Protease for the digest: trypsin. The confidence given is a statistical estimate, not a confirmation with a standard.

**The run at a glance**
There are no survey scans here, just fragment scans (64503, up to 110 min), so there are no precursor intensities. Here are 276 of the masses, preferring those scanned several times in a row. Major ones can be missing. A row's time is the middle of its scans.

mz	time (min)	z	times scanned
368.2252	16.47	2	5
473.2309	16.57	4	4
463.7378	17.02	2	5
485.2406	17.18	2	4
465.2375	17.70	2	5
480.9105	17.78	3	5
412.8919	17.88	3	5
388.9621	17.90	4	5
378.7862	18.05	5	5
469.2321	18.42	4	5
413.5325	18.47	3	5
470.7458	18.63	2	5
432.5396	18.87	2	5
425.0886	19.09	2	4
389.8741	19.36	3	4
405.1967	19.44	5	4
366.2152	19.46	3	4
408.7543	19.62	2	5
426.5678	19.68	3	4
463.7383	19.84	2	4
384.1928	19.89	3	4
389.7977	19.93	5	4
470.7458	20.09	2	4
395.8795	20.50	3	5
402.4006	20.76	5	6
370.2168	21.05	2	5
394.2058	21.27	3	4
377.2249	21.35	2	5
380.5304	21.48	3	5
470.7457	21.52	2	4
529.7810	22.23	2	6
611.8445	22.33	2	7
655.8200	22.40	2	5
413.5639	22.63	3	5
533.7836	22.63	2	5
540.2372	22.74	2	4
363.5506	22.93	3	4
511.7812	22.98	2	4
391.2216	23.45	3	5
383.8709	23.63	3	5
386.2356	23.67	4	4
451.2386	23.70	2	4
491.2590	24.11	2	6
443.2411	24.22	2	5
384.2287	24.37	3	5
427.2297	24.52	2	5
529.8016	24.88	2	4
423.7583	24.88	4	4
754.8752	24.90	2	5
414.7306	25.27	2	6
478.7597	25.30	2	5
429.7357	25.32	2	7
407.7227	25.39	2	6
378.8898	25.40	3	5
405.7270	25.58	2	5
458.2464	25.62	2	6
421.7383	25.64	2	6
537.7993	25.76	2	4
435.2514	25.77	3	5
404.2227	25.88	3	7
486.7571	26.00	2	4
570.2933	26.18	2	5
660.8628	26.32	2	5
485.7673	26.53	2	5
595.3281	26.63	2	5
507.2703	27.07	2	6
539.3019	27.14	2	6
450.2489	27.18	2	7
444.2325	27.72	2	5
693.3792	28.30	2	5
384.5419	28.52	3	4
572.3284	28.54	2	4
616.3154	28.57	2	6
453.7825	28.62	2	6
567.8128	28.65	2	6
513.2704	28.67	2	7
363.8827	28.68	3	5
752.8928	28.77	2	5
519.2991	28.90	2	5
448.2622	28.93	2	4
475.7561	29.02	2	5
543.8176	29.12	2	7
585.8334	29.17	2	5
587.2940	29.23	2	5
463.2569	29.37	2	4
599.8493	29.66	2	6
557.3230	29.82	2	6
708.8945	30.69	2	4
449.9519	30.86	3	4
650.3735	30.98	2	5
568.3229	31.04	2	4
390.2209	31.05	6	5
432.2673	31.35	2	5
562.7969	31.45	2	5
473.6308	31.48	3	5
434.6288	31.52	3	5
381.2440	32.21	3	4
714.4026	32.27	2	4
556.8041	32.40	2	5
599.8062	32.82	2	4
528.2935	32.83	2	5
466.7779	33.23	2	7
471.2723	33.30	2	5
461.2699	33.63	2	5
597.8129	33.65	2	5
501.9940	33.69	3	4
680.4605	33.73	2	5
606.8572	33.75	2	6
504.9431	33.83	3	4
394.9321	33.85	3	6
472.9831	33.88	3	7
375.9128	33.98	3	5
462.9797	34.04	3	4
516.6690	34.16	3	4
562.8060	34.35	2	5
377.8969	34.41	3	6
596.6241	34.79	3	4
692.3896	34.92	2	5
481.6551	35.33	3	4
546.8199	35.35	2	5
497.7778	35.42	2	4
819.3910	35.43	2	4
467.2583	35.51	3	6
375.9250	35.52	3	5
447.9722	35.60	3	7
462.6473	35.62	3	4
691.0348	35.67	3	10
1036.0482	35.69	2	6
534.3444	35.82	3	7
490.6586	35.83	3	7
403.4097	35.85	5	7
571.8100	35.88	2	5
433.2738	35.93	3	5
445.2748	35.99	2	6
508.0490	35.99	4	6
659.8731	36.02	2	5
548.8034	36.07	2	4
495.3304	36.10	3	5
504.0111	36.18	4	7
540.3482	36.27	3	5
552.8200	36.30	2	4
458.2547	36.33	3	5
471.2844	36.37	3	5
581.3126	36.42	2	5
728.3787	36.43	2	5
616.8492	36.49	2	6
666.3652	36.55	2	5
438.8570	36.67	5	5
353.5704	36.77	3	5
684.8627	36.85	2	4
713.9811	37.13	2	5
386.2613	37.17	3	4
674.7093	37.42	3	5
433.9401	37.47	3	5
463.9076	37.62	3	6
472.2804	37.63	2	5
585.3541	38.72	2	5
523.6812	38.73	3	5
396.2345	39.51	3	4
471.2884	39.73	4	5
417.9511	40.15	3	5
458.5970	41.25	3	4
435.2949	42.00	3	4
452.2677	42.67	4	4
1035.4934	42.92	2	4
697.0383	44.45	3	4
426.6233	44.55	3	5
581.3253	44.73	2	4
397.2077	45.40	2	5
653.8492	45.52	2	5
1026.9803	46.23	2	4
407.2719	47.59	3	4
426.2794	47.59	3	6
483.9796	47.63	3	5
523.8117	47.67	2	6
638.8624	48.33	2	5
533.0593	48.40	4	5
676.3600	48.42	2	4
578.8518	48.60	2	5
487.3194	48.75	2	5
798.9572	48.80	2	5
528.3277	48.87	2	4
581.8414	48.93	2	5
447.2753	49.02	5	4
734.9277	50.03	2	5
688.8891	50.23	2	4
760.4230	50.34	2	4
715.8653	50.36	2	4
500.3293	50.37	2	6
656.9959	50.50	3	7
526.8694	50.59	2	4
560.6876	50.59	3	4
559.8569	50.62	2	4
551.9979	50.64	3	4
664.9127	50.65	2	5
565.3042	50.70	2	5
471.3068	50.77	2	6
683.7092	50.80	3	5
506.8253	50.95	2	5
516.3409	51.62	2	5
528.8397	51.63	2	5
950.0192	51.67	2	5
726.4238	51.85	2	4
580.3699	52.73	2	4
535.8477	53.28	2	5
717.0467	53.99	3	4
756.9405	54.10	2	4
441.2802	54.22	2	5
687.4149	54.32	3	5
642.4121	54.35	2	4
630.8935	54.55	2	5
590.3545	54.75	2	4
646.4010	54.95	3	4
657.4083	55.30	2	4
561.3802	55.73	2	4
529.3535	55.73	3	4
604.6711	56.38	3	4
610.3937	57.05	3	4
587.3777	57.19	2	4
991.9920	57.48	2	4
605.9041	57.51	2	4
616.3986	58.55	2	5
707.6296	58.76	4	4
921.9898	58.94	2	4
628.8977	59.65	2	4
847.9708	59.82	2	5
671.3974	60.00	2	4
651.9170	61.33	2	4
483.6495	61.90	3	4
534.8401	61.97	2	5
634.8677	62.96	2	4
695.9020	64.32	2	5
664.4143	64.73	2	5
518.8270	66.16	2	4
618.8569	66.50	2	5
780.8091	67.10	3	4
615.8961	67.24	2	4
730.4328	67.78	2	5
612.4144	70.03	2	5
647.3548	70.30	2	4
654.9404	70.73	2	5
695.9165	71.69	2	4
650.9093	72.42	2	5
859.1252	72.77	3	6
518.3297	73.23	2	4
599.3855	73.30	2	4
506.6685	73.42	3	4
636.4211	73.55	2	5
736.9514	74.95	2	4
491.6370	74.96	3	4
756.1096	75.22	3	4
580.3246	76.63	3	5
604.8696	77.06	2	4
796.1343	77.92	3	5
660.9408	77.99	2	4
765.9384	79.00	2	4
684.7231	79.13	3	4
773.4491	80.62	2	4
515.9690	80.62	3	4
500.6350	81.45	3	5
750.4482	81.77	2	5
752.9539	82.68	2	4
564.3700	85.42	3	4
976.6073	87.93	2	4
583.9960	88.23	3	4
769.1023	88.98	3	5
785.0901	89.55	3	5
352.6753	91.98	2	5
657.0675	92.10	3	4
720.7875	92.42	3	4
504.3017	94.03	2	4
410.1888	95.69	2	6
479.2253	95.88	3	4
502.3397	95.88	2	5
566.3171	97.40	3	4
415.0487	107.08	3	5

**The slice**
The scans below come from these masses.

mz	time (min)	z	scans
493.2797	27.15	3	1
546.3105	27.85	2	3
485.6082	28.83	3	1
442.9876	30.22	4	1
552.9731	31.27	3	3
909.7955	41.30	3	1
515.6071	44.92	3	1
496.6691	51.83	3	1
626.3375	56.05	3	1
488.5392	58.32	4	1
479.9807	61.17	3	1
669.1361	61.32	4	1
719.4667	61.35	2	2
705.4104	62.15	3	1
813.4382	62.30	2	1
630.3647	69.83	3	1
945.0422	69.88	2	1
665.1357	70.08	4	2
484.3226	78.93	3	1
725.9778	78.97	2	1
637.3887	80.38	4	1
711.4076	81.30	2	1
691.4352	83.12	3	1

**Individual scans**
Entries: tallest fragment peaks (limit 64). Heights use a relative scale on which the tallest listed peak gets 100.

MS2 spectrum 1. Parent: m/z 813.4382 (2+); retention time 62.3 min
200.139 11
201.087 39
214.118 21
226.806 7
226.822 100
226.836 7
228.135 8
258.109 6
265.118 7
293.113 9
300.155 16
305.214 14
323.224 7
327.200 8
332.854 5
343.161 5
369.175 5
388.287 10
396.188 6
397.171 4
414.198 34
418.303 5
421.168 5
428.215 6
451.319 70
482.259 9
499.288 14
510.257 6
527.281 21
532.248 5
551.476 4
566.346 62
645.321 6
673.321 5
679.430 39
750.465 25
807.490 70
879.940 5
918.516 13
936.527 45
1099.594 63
Top hit: AEVNIYEGALDK[+304.2071]
Estimated probability: 99%
Other possibilities: n/a
Peak identities: 200.139 internal-NI-28; 201.087 b2; 214.118 internal-VN; 228.135 internal-NI; 258.109 internal-EGA; 265.118 internal-YE-28; 293.113 internal-YE; 300.155 b3; 305.214 intact tag; 327.200 internal-VNI; 343.161 internal-EVN; 396.188 b4-18; 397.171 b4-17; 414.198 b4; 421.168 internal-YEGA; 451.319 y1; 499.288 a5; 510.257 b5-17; 527.281 b5; 566.346 y2; 673.321 b6-17; 679.430 y3; 750.465 y4; 807.490 y5; 918.516 y6-18; 936.527 y6; 1099.594 y7

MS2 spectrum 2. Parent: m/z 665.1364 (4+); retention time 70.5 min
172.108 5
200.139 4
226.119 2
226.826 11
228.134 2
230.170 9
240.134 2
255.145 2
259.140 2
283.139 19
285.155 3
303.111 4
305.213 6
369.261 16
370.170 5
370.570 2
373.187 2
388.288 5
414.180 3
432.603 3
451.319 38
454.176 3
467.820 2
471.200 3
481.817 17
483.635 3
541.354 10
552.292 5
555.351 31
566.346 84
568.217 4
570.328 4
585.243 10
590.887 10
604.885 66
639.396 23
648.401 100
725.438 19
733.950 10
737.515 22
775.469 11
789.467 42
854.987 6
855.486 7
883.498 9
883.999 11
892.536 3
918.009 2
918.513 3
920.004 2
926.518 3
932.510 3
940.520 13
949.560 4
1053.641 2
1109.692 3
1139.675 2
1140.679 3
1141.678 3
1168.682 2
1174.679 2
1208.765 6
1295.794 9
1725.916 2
Top hit: [+304.2071]-K[+304.2071]PQFVSPGQMGNIVDK[+304.2071]
Estimated probability: 99%
Other possibilities: n/a
Peak identities: 200.139 internal-NI-28; 226.119 internal-PQ; 228.134 internal-NI; 283.139 internal-PGQ; 285.155 internal-GNI; 303.111 internal-MGN; 305.213 intact tag; 369.261 b1^2+; 370.170 internal-SPGQ; 373.187 internal-PQF; 414.180 internal-PGQM; 451.319 y1; 471.200 internal-PGQMG; 481.817 b3^2+; 555.351 b4^2+; 566.346 y2; 585.243 internal-PGQMGN; 604.885 b5^2+; 639.396 b6-18^2+; 648.401 b6^2+; 725.438 b8^2+; 737.515 b1; 789.467 b9^2+; 854.987 b10^2+; 855.486 b10^2+ isotope; 883.498 b11^2+; 883.999 b11^2+ isotope; 892.536 y5; 940.520 b12^2+; 949.560 y6; 1109.692 b4; 1208.765 b5; 1295.794 b6

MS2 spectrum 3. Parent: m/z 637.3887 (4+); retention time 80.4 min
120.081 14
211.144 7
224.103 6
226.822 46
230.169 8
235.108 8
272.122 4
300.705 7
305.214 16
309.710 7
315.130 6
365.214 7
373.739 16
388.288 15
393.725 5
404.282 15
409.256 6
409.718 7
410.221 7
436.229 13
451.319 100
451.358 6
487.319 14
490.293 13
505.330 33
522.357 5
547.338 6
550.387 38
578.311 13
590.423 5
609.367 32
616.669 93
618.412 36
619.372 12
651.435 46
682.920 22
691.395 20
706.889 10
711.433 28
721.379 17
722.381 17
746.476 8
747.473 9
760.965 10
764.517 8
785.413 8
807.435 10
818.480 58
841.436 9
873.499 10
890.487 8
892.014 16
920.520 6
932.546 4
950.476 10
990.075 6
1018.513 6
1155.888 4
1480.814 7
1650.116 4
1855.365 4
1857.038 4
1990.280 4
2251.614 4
Top hit: [+304.2071]-VTIQADK[+304.2071]GVDFLTVK[+304.2071]
Estimated probability: 99%
Other possibilities: n/a
Peak identities: 120.081 immonium F; 272.122 internal-GVD; 305.214 intact tag; 315.130 internal-QAD; 404.282 b1; 451.319 y1; 487.319 b2-18; 505.330 b2; 550.387 y2; 590.423 a3; 618.412 b3; 619.372 internal-ADK[+304.2071]; 651.435 y3; 682.920 b7^2+; 711.433 b8^2+; 746.476 b4; 760.965 b9^2+; 764.517 y4; 818.480 b10^2+; 892.014 b11^2+; 990.075 b13-18^2+

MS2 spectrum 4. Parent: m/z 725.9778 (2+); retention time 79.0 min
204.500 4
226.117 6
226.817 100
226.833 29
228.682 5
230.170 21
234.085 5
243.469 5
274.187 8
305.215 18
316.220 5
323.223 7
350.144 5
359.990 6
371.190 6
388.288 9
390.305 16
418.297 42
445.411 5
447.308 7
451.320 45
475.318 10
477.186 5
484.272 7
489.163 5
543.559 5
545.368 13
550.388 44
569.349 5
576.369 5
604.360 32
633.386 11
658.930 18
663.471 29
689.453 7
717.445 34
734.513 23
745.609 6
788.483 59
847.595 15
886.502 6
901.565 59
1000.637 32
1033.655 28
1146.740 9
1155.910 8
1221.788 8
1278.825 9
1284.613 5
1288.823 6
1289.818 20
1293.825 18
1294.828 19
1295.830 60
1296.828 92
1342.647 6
Top hit: [+304.2071]-LGELAIVK[+304.2071]
Estimated probability: 99%
Other possibilities: n/a
Peak identities: 305.215 intact tag; 371.190 internal-GELA; 390.305 a1; 418.297 b1; 451.320 y1; 475.318 b2; 550.388 y2; 576.369 a3; 604.360 b3; 663.471 y3; 689.453 a4; 717.445 b4; 734.513 y4; 788.483 b5; 847.595 y5; 901.565 b6; 1000.637 b7; 1033.655 y7

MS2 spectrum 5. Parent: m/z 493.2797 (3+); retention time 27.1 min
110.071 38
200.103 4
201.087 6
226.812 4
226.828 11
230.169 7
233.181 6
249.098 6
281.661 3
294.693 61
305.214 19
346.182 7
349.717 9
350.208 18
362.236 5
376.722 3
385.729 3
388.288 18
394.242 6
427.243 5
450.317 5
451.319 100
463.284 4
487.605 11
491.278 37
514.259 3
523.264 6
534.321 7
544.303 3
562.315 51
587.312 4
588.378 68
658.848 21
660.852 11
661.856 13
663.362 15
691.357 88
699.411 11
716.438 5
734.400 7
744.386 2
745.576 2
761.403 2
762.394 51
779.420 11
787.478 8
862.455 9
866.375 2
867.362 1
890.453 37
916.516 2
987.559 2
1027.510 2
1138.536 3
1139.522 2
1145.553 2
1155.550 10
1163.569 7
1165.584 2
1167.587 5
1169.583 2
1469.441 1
Top hit: [+304.2071]-GEAEAQHK[+304.2071]
Estimated probability: 99%
Other possibilities: n/a
Peak identities: 110.071 immonium H; 200.103 internal-AQ; 201.087 internal-EA; 294.693 y2^2+; 305.214 intact tag; 350.208 y3-17^2+; 362.236 b1; 385.729 y4-17^2+; 394.242 y4^2+; 451.319 y1; 463.284 a2; 487.605 p-17^3+; 491.278 b2; 514.259 b7^2+; 534.321 a3; 544.303 b3-18; 562.315 b3; 588.378 y2; 663.362 a4; 691.357 b4; 699.411 y3-17; 716.438 y3; 734.400 a5; 744.386 b5-18; 762.394 b5; 787.478 y4; 862.455 a6; 890.453 b6; 916.516 y5; 987.559 y6; 1027.510 b7

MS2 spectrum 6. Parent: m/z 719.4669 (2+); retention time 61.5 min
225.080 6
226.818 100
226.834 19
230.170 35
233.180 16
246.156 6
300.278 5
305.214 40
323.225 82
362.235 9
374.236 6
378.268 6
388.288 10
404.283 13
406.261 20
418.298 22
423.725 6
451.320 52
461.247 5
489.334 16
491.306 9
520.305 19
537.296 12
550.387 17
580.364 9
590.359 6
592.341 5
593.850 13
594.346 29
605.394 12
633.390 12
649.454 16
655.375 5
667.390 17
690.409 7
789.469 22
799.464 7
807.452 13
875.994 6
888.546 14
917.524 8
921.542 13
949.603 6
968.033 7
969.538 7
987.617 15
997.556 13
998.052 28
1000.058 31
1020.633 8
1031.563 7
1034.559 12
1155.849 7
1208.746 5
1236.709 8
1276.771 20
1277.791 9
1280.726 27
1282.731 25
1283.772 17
Top hit: [+304.2071]-LASNVVVK[+304.2071]
Estimated probability: 99%
Other possibilities: n/a
Peak identities: 305.214 intact tag; 418.298 b1; 451.320 y1; 489.334 b2; 550.387 y2; 649.454 y3; 690.409 b4; 789.469 b5; 888.546 b6; 949.603 y6; 987.617 b7; 1020.633 y7

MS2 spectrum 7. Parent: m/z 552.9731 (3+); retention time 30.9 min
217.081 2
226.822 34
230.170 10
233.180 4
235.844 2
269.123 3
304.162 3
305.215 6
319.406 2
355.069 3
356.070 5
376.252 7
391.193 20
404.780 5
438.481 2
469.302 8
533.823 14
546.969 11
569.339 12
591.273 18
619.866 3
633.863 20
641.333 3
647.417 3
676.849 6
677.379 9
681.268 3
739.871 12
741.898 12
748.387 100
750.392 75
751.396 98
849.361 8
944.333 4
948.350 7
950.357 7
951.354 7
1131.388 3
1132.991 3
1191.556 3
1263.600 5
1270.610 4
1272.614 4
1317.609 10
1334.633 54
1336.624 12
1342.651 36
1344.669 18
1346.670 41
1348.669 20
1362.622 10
Top hit: [+304.2071]-AK[+304.2071]EEAESER
Estimated probability: 99%
Other possibilities: n/a
Peak identities: 304.162 y2; 305.215 intact tag; 376.252 b1; 391.193 y3; 404.780 b2^2+; 469.302 b3^2+; 533.823 b4^2+; 546.969 p-18^3+; 569.339 b5^2+; 591.273 y5; 633.863 b6^2+; 641.333 y8^2+; 677.379 b7^2+; 741.898 b8^2+; 849.361 y7

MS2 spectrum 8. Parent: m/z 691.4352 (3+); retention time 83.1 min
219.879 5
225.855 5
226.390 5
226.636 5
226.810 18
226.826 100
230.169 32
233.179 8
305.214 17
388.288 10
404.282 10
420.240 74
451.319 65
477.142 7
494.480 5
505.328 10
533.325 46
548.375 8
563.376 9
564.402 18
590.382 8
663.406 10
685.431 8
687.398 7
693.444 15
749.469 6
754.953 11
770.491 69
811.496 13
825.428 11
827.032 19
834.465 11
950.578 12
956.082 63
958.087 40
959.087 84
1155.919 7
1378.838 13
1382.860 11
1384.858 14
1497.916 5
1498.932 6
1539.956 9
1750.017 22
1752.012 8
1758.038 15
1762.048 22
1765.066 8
Top hit: [+304.2071]-DIPGFIK[+304.2071]ELK[+304.2071]
Estimated probability: 99%
Other possibilities: n/a
Peak identities: 305.214 intact tag; 420.240 b1; 451.319 y1; 505.328 a2; 533.325 b2; 563.376 y4^2+; 564.402 y2; 685.431 p-18^3+; 687.398 b4; 693.444 y3; 754.953 b8^2+; 770.491 y8^2+; 811.496 b9^2+; 827.032 y9^2+; 834.465 b5

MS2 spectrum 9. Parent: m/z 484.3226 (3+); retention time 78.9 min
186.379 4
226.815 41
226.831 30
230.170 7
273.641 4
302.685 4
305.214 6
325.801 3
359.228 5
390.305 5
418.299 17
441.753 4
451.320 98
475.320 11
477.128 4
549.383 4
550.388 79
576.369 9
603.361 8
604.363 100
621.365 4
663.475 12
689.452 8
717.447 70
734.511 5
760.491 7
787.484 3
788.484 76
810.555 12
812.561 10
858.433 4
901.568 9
Same neutral mass as scan 4, at another charge and at about the same time. The peaks in common include scan 4's b3, b4, b5, b6, y1, y2, y3 and y4.
Top hit: [+304.2071]-LGELAIVK[+304.2071]
Estimated probability: 99%
Other possibilities: n/a
Peak identities: 305.214 intact tag; 390.305 a1; 418.299 b1; 451.320 y1; 475.320 b2; 550.388 y2; 576.369 a3; 604.363 b3; 663.475 y3; 689.452 a4; 717.447 b4; 734.511 y4; 760.491 a5; 788.484 b5; 901.568 b6

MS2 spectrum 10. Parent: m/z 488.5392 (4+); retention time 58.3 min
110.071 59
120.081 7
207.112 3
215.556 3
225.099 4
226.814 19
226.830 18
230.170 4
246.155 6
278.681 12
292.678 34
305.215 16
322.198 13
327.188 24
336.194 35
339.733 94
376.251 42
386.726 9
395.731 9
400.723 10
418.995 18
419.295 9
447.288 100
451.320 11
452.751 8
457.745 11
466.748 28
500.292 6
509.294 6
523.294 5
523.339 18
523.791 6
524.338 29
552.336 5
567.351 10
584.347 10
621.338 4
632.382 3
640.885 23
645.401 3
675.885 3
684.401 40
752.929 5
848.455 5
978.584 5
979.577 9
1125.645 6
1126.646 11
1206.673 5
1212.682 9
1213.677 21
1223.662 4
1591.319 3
Top hit: [+304.2071]-AAHSFNLLDARK[+304.2071]
Estimated probability: 99%
Other possibilities: n/a
Peak identities: 110.071 immonium H; 120.081 immonium F; 225.099 internal-HS; 292.678 b3^2+; 305.215 intact tag; 327.188 b4-18^2+; 336.194 b4^2+; 339.733 y3^2+; 376.251 b1; 400.723 b5-18^2+; 419.295 a2; 447.288 b2; 451.320 y1; 457.745 b6-18^2+; 466.748 b6^2+; 523.294 b7^2+; 523.791 b7^2+ isotope; 567.351 y7^2+; 584.347 b3; 640.885 y8^2+; 675.885 y9-17^2+; 684.401 y9^2+; 752.929 y10^2+

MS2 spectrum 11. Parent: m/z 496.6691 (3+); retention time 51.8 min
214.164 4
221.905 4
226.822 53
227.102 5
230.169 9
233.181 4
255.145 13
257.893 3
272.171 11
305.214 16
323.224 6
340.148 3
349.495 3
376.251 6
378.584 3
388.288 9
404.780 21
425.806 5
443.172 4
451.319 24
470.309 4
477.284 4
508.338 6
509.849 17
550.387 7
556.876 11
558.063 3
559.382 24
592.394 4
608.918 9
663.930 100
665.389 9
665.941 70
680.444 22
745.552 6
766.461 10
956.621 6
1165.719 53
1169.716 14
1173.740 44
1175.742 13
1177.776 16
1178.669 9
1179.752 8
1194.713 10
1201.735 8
Top hit: [+304.2071]-AK[+304.2071]PIVVPR
Estimated probability: 99%
Other possibilities: n/a
Peak identities: 255.145 y2-17; 272.171 y2; 305.214 intact tag; 376.251 b1; 404.780 b2^2+; 470.309 y4; 509.849 b4^2+; 556.876 y7^2+; 559.382 b5^2+; 608.918 b6^2+; 680.444 y6

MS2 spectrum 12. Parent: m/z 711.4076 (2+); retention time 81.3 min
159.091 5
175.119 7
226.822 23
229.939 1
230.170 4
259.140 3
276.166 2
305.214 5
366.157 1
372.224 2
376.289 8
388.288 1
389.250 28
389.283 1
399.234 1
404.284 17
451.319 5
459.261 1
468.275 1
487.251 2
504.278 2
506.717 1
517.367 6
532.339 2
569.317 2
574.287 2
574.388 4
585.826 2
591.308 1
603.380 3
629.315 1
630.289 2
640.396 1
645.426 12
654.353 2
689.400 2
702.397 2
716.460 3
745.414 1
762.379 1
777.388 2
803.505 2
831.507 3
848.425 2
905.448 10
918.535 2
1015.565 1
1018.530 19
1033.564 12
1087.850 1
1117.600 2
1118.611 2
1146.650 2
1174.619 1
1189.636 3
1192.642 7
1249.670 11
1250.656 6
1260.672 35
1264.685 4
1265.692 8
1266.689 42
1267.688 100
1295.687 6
Top hit: [+304.2071]-VLGAWSDLTR
Estimated probability: 99%
Other possibilities: n/a
Peak identities: 159.091 immonium W; 175.119 y1; 259.140 y2-17; 276.166 y2; 305.214 intact tag; 372.224 y3-17; 376.289 a1; 389.250 y3; 404.284 b1; 487.251 y4-17; 504.278 y4; 517.367 b2; 574.287 y5-17; 574.388 b3; 591.308 y5; 645.426 b4; 702.397 p-18^2+; 777.388 y6; 803.505 a5; 831.507 b5; 848.425 y7; 905.448 y8; 918.535 b6; 1018.530 y9; 1033.564 b7; 1146.650 b8

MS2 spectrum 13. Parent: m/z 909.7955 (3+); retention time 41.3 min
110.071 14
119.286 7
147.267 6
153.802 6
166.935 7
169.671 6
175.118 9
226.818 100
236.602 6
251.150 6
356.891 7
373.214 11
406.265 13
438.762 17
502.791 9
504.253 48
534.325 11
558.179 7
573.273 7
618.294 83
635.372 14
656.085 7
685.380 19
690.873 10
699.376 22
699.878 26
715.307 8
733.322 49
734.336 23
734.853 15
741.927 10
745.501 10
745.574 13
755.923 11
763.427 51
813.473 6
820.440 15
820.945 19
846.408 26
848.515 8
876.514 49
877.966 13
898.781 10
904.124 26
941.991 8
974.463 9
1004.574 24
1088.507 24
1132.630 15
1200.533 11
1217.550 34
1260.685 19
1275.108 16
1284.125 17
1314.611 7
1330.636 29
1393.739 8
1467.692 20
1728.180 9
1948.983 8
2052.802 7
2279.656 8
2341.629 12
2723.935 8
Top hit: [+304.2071]-TQTQLQQQHLENQIN[+0.9840]NNSQR
Estimated probability: 85%
Other possibilities: [+304.2071]-TQTQLQQQHLENQINN[+0.9840]NSQR (10%)
Peak identities (best match): 110.071 immonium H; 175.118 y1; 251.150 internal-HL; 406.265 b1; 504.253 y4; 534.325 b2; 618.294 y5; 635.372 b3; 699.376 b9^2+; 699.878 b9^2+ isotope; 715.307 y6-18; 733.322 y6; 755.923 b10^2+; 763.427 b4; 820.440 b11^2+; 820.945 b11^2+ isotope; 846.408 y7; 848.515 a5; 876.514 b5; 904.124 p-17^3+; 974.463 y8; 1004.574 b6; 1088.507 y9; 1132.630 b7; 1200.533 y10-17; 1217.550 y10; 1260.685 b8; 1330.636 y11; 1467.692 y12

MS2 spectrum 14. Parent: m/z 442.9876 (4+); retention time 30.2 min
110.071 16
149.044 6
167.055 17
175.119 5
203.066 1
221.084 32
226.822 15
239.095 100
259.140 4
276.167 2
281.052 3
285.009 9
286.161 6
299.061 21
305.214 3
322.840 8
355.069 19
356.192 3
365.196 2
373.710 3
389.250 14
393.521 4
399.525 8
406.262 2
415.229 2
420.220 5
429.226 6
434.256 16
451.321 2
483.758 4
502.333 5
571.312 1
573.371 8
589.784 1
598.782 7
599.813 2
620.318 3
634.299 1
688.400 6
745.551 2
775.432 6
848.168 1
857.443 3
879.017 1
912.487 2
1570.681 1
Top hit: [+304.2071]-EHGTQHSDAILTR
Estimated probability: 99%
Other possibilities: n/a
Peak identities: 110.071 immonium H; 175.119 y1; 259.140 y2-17; 276.167 y2; 286.161 b2^2+; 305.214 intact tag; 356.192 b4-18^2+; 365.196 b4^2+; 389.250 y3; 399.525 b8^3+; 406.262 a1; 420.220 b5-18^2+; 429.226 b5^2+; 434.256 b1; 502.333 y4; 571.312 b2; 573.371 y5; 589.784 b8-18^2+; 598.782 b8^2+; 599.813 y11^2+; 634.299 b9^2+; 688.400 y6; 775.432 y7; 857.443 b5; 912.487 y8

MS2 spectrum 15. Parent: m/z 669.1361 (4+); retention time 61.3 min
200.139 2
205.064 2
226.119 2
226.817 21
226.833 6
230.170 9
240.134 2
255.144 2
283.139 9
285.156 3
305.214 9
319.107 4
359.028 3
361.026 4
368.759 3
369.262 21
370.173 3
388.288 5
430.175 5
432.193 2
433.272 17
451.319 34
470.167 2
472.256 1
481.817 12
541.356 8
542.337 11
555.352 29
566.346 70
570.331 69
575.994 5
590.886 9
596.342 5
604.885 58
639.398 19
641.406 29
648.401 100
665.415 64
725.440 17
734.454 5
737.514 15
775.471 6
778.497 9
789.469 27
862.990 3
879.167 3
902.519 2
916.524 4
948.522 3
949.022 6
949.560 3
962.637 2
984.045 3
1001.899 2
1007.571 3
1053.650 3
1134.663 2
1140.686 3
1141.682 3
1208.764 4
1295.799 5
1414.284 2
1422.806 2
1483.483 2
Against scan 2, this peptide measures about 16.00 Da heavier. Shared peaks include that scan's b5^2+, b6, b6^2+, b8^2+, b9^2+, y1, y2 and y6. Shifted by that mass, divided by the ion's charge: scan 2's b10^2+ to 862.990, b12^2+ to 948.522.
Top hit: [+304.2071]-K[+304.2071]PQFVSPGQM[+15.9949]GNIVDK[+304.2071]
Estimated probability: 99%
Other possibilities: n/a
Peak identities: 205.064 internal-M[+15.9949]G; 226.119 internal-PQ; 283.139 internal-PGQ; 285.156 internal-GNI; 305.214 intact tag; 319.107 internal-M[+15.9949]GN; 369.262 b1^2+; 370.173 internal-SPGQ; 430.175 internal-PGQM[+15.9949]; 432.193 internal-M[+15.9949]GNI; 451.319 y1; 472.256 internal-PQFV; 481.817 b3^2+; 555.352 b4^2+; 566.346 y2; 604.885 b5^2+; 639.398 b6-18^2+; 648.401 b6^2+; 665.415 y3; 725.440 b8^2+; 737.514 b1; 778.497 y4; 789.469 b9^2+; 862.990 b10^2+; 948.522 b12^2+; 949.022 b12^2+ isotope; 949.560 y6; 1208.764 b5; 1295.799 b6

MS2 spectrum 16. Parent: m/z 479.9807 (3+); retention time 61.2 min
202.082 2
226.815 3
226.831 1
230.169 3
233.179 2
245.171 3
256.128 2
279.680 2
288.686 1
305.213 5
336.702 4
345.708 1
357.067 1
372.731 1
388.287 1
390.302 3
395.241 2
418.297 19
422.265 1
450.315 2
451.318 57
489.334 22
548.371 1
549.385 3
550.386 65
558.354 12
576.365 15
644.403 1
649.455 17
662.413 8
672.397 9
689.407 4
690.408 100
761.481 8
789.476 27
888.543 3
The same neutral mass as scan 6, in a different charge state and at about the same time. Recurring here: scan 6's b1, b2, b4, b5, b6, y1, y2 and y3.
Top hit: [+304.2071]-LASNVVVK[+304.2071]
Estimated probability: 99%
Other possibilities: n/a
Peak identities: 202.082 internal-SN; 305.213 intact tag; 390.302 a1; 418.297 b1; 451.318 y1; 489.334 b2; 548.371 a3; 550.386 y2; 558.354 b3-18; 576.365 b3; 649.455 y3; 662.413 a4; 672.397 b4-18; 690.408 b4; 761.481 a5; 789.476 b5; 888.543 b6

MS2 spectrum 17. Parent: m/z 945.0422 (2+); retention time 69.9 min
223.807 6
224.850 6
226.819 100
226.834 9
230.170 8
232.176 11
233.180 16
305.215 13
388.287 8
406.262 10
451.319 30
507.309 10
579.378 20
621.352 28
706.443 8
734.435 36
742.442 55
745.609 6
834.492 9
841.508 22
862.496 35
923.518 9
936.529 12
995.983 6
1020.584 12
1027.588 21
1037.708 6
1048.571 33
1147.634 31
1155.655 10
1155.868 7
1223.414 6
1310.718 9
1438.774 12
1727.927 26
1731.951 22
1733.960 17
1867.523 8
Top hit: [+304.2071]-TTNIQWVYQK[+304.2071]
Estimated probability: 99%
Other possibilities: n/a
Peak identities: 305.215 intact tag; 406.262 b1; 451.319 y1; 507.309 b2; 579.378 y2; 621.352 b3; 706.443 a4; 734.435 b4; 742.442 y3; 841.508 y4; 862.496 b5; 936.529 p-17^2+; 1020.584 a6; 1027.588 y5; 1048.571 b6; 1147.634 b7; 1155.655 y6; 1310.718 b8; 1438.774 b9

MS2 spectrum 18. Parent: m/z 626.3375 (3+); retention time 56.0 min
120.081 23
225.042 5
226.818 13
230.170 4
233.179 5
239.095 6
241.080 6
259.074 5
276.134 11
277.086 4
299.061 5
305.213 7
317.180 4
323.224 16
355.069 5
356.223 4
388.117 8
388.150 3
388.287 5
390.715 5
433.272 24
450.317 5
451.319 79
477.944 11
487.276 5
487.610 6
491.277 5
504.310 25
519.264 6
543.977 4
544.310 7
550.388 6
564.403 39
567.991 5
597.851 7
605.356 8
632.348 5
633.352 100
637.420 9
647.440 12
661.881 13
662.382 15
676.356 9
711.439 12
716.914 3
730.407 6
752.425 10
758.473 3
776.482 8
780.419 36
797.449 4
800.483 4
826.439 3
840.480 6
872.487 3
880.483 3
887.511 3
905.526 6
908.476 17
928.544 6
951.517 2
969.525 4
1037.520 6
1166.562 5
Top hit: [+304.2071]-QAEFQEEM[+15.9949]LK[+304.2071]
Estimated probability: 99%
Other possibilities: n/a
Peak identities: 120.081 immonium F; 259.074 internal-EM[+15.9949]-18; 276.134 internal-FQ; 277.086 internal-EM[+15.9949]; 305.213 intact tag; 356.223 y3^2+; 433.272 b1; 451.319 y1; 504.310 b2; 564.403 y2; 605.356 a3; 633.352 b3; 647.440 y3-64; 711.439 y3; 752.425 a4; 776.482 y4-64; 780.419 b4; 840.480 y4; 880.483 a5; 905.526 y5-64; 908.476 b5; 951.517 y5-18; 969.525 y5; 1037.520 b6; 1166.562 b7

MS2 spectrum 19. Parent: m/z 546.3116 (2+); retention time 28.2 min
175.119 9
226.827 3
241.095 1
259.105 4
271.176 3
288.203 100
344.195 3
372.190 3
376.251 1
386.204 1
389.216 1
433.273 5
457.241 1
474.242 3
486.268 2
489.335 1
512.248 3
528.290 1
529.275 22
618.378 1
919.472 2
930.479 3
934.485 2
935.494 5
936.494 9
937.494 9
Top hit: [+304.2071]-AIEGNQR
Estimated probability: 90%
Other possibilities: n/a
Peak identities: 175.119 y1; 376.251 b1; 474.242 y4; 489.335 b2; 618.378 b3

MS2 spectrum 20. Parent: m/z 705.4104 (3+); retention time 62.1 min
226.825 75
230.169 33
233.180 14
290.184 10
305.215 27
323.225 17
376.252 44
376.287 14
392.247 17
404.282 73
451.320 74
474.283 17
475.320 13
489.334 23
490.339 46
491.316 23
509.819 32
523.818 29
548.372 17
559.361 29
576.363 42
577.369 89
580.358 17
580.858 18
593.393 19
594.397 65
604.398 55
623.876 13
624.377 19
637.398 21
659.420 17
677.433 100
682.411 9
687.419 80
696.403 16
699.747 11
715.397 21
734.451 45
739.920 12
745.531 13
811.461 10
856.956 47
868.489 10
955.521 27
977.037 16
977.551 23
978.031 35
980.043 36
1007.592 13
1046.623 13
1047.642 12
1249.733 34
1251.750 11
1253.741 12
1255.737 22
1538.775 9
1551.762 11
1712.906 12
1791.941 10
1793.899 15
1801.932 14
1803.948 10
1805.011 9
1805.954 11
Top hit: [+304.2071]-RLAQSSVLSGSSWK[+304.2071]
Estimated probability: 90%
Other possibilities: n/a
Peak identities: 305.215 intact tag; 323.225 b3^2+; 451.320 y1; 474.283 b6^2+; 523.818 b7^2+; 580.358 b8^2+; 580.858 b8^2+ isotope; 623.876 b9^2+; 624.377 b9^2+ isotope; 637.398 y2; 699.747 p-17^3+; 811.461 y4; 868.489 y5; 955.521 y6; 1046.623 b7

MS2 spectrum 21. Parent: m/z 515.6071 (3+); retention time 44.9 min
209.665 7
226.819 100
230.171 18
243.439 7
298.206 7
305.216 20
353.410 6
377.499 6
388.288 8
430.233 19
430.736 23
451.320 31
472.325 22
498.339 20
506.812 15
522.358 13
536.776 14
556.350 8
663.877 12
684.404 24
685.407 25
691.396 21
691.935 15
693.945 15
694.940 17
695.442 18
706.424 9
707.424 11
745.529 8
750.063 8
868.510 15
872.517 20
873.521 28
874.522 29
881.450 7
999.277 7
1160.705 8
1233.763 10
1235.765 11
Top hit: no peptide assigned

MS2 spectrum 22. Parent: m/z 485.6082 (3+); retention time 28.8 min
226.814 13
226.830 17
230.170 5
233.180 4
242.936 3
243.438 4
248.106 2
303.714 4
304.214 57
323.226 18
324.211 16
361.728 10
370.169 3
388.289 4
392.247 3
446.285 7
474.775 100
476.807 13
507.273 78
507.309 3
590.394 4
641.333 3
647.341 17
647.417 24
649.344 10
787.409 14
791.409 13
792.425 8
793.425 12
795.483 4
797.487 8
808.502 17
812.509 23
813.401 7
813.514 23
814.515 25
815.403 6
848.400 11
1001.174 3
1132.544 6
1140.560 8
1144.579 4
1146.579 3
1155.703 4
Top hit: [+304.2071]-SDPEDK[+304.2071]R
Estimated probability: 45%
Other possibilities: n/a
Peak identities: 304.214 y2^2+; 361.728 y3^2+; 392.247 b1; 474.775 y5^2+; 507.273 b2; 590.394 y2-17; 848.400 b5

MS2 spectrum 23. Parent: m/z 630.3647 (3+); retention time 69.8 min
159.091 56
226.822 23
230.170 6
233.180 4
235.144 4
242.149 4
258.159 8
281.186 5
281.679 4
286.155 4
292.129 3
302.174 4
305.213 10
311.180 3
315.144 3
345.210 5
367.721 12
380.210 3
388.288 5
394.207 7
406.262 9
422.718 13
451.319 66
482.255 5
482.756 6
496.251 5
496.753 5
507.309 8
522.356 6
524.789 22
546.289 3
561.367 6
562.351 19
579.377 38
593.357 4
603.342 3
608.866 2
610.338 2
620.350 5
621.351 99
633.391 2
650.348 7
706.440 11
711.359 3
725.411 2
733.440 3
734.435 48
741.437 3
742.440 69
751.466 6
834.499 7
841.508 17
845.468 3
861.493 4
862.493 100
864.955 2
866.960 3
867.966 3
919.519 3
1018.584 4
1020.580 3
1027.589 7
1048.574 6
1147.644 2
Same neutral mass as scan 17, in a different charge state and at about the same time. Shared peaks include scan 17's b5, b6, b7, y1, y2, y3, y4 and y5.
Top hit: [+304.2071]-TTNIQWVYQK[+304.2071]
Estimated probability: 99%
Other possibilities: n/a
Peak identities: 159.091 immonium W; 242.149 internal-IQ; 258.159 internal-WV-28; 281.679 y2-17^2+; 286.155 internal-WV; 292.129 internal-YQ; 305.213 intact tag; 315.144 internal-QW; 406.262 b1; 451.319 y1; 507.309 b2; 561.367 y2-18; 562.351 y2-17; 579.377 y2; 593.357 a3; 603.342 b3-18; 621.351 b3; 706.440 a4; 725.411 y3-17; 734.435 b4; 742.440 y3; 834.499 a5; 841.508 y4; 845.468 b5-17; 862.493 b5; 1020.580 a6; 1027.589 y5; 1048.574 b6; 1147.644 b7

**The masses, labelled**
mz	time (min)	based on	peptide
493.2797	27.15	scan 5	[+304.2071]-GEAEAQHK[+304.2071]
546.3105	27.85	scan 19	[+304.2071]-AIEGNQR
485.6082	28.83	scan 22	[+304.2071]-SDPEDK[+304.2071]R (only a guess)
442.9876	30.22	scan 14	[+304.2071]-EHGTQHSDAILTR
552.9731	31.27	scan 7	[+304.2071]-AK[+304.2071]EEAESER
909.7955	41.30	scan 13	[+304.2071]-TQTQLQQQHLENQIN[+0.9840]NNSQR (site uncertain)
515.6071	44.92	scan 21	unknown
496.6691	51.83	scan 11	[+304.2071]-AK[+304.2071]PIVVPR
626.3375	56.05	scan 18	[+304.2071]-QAEFQEEM[+15.9949]LK[+304.2071]
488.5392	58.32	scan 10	[+304.2071]-AAHSFNLLDARK[+304.2071]
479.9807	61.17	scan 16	[+304.2071]-LASNVVVK[+304.2071]
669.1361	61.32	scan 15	[+304.2071]-K[+304.2071]PQFVSPGQM[+15.9949]GNIVDK[+304.2071]
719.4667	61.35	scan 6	[+304.2071]-LASNVVVK[+304.2071]
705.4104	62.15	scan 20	[+304.2071]-RLAQSSVLSGSSWK[+304.2071]
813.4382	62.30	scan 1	AEVNIYEGALDK[+304.2071]
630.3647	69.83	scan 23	[+304.2071]-TTNIQWVYQK[+304.2071]
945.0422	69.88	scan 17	[+304.2071]-TTNIQWVYQK[+304.2071]
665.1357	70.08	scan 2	[+304.2071]-K[+304.2071]PQFVSPGQMGNIVDK[+304.2071]
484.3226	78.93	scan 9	[+304.2071]-LGELAIVK[+304.2071]
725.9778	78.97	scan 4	[+304.2071]-LGELAIVK[+304.2071]
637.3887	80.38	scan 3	[+304.2071]-VTIQADK[+304.2071]GVDFLTVK[+304.2071]
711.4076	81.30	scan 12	[+304.2071]-VLGAWSDLTR
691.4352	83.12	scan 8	[+304.2071]-DIPGFIK[+304.2071]ELK[+304.2071]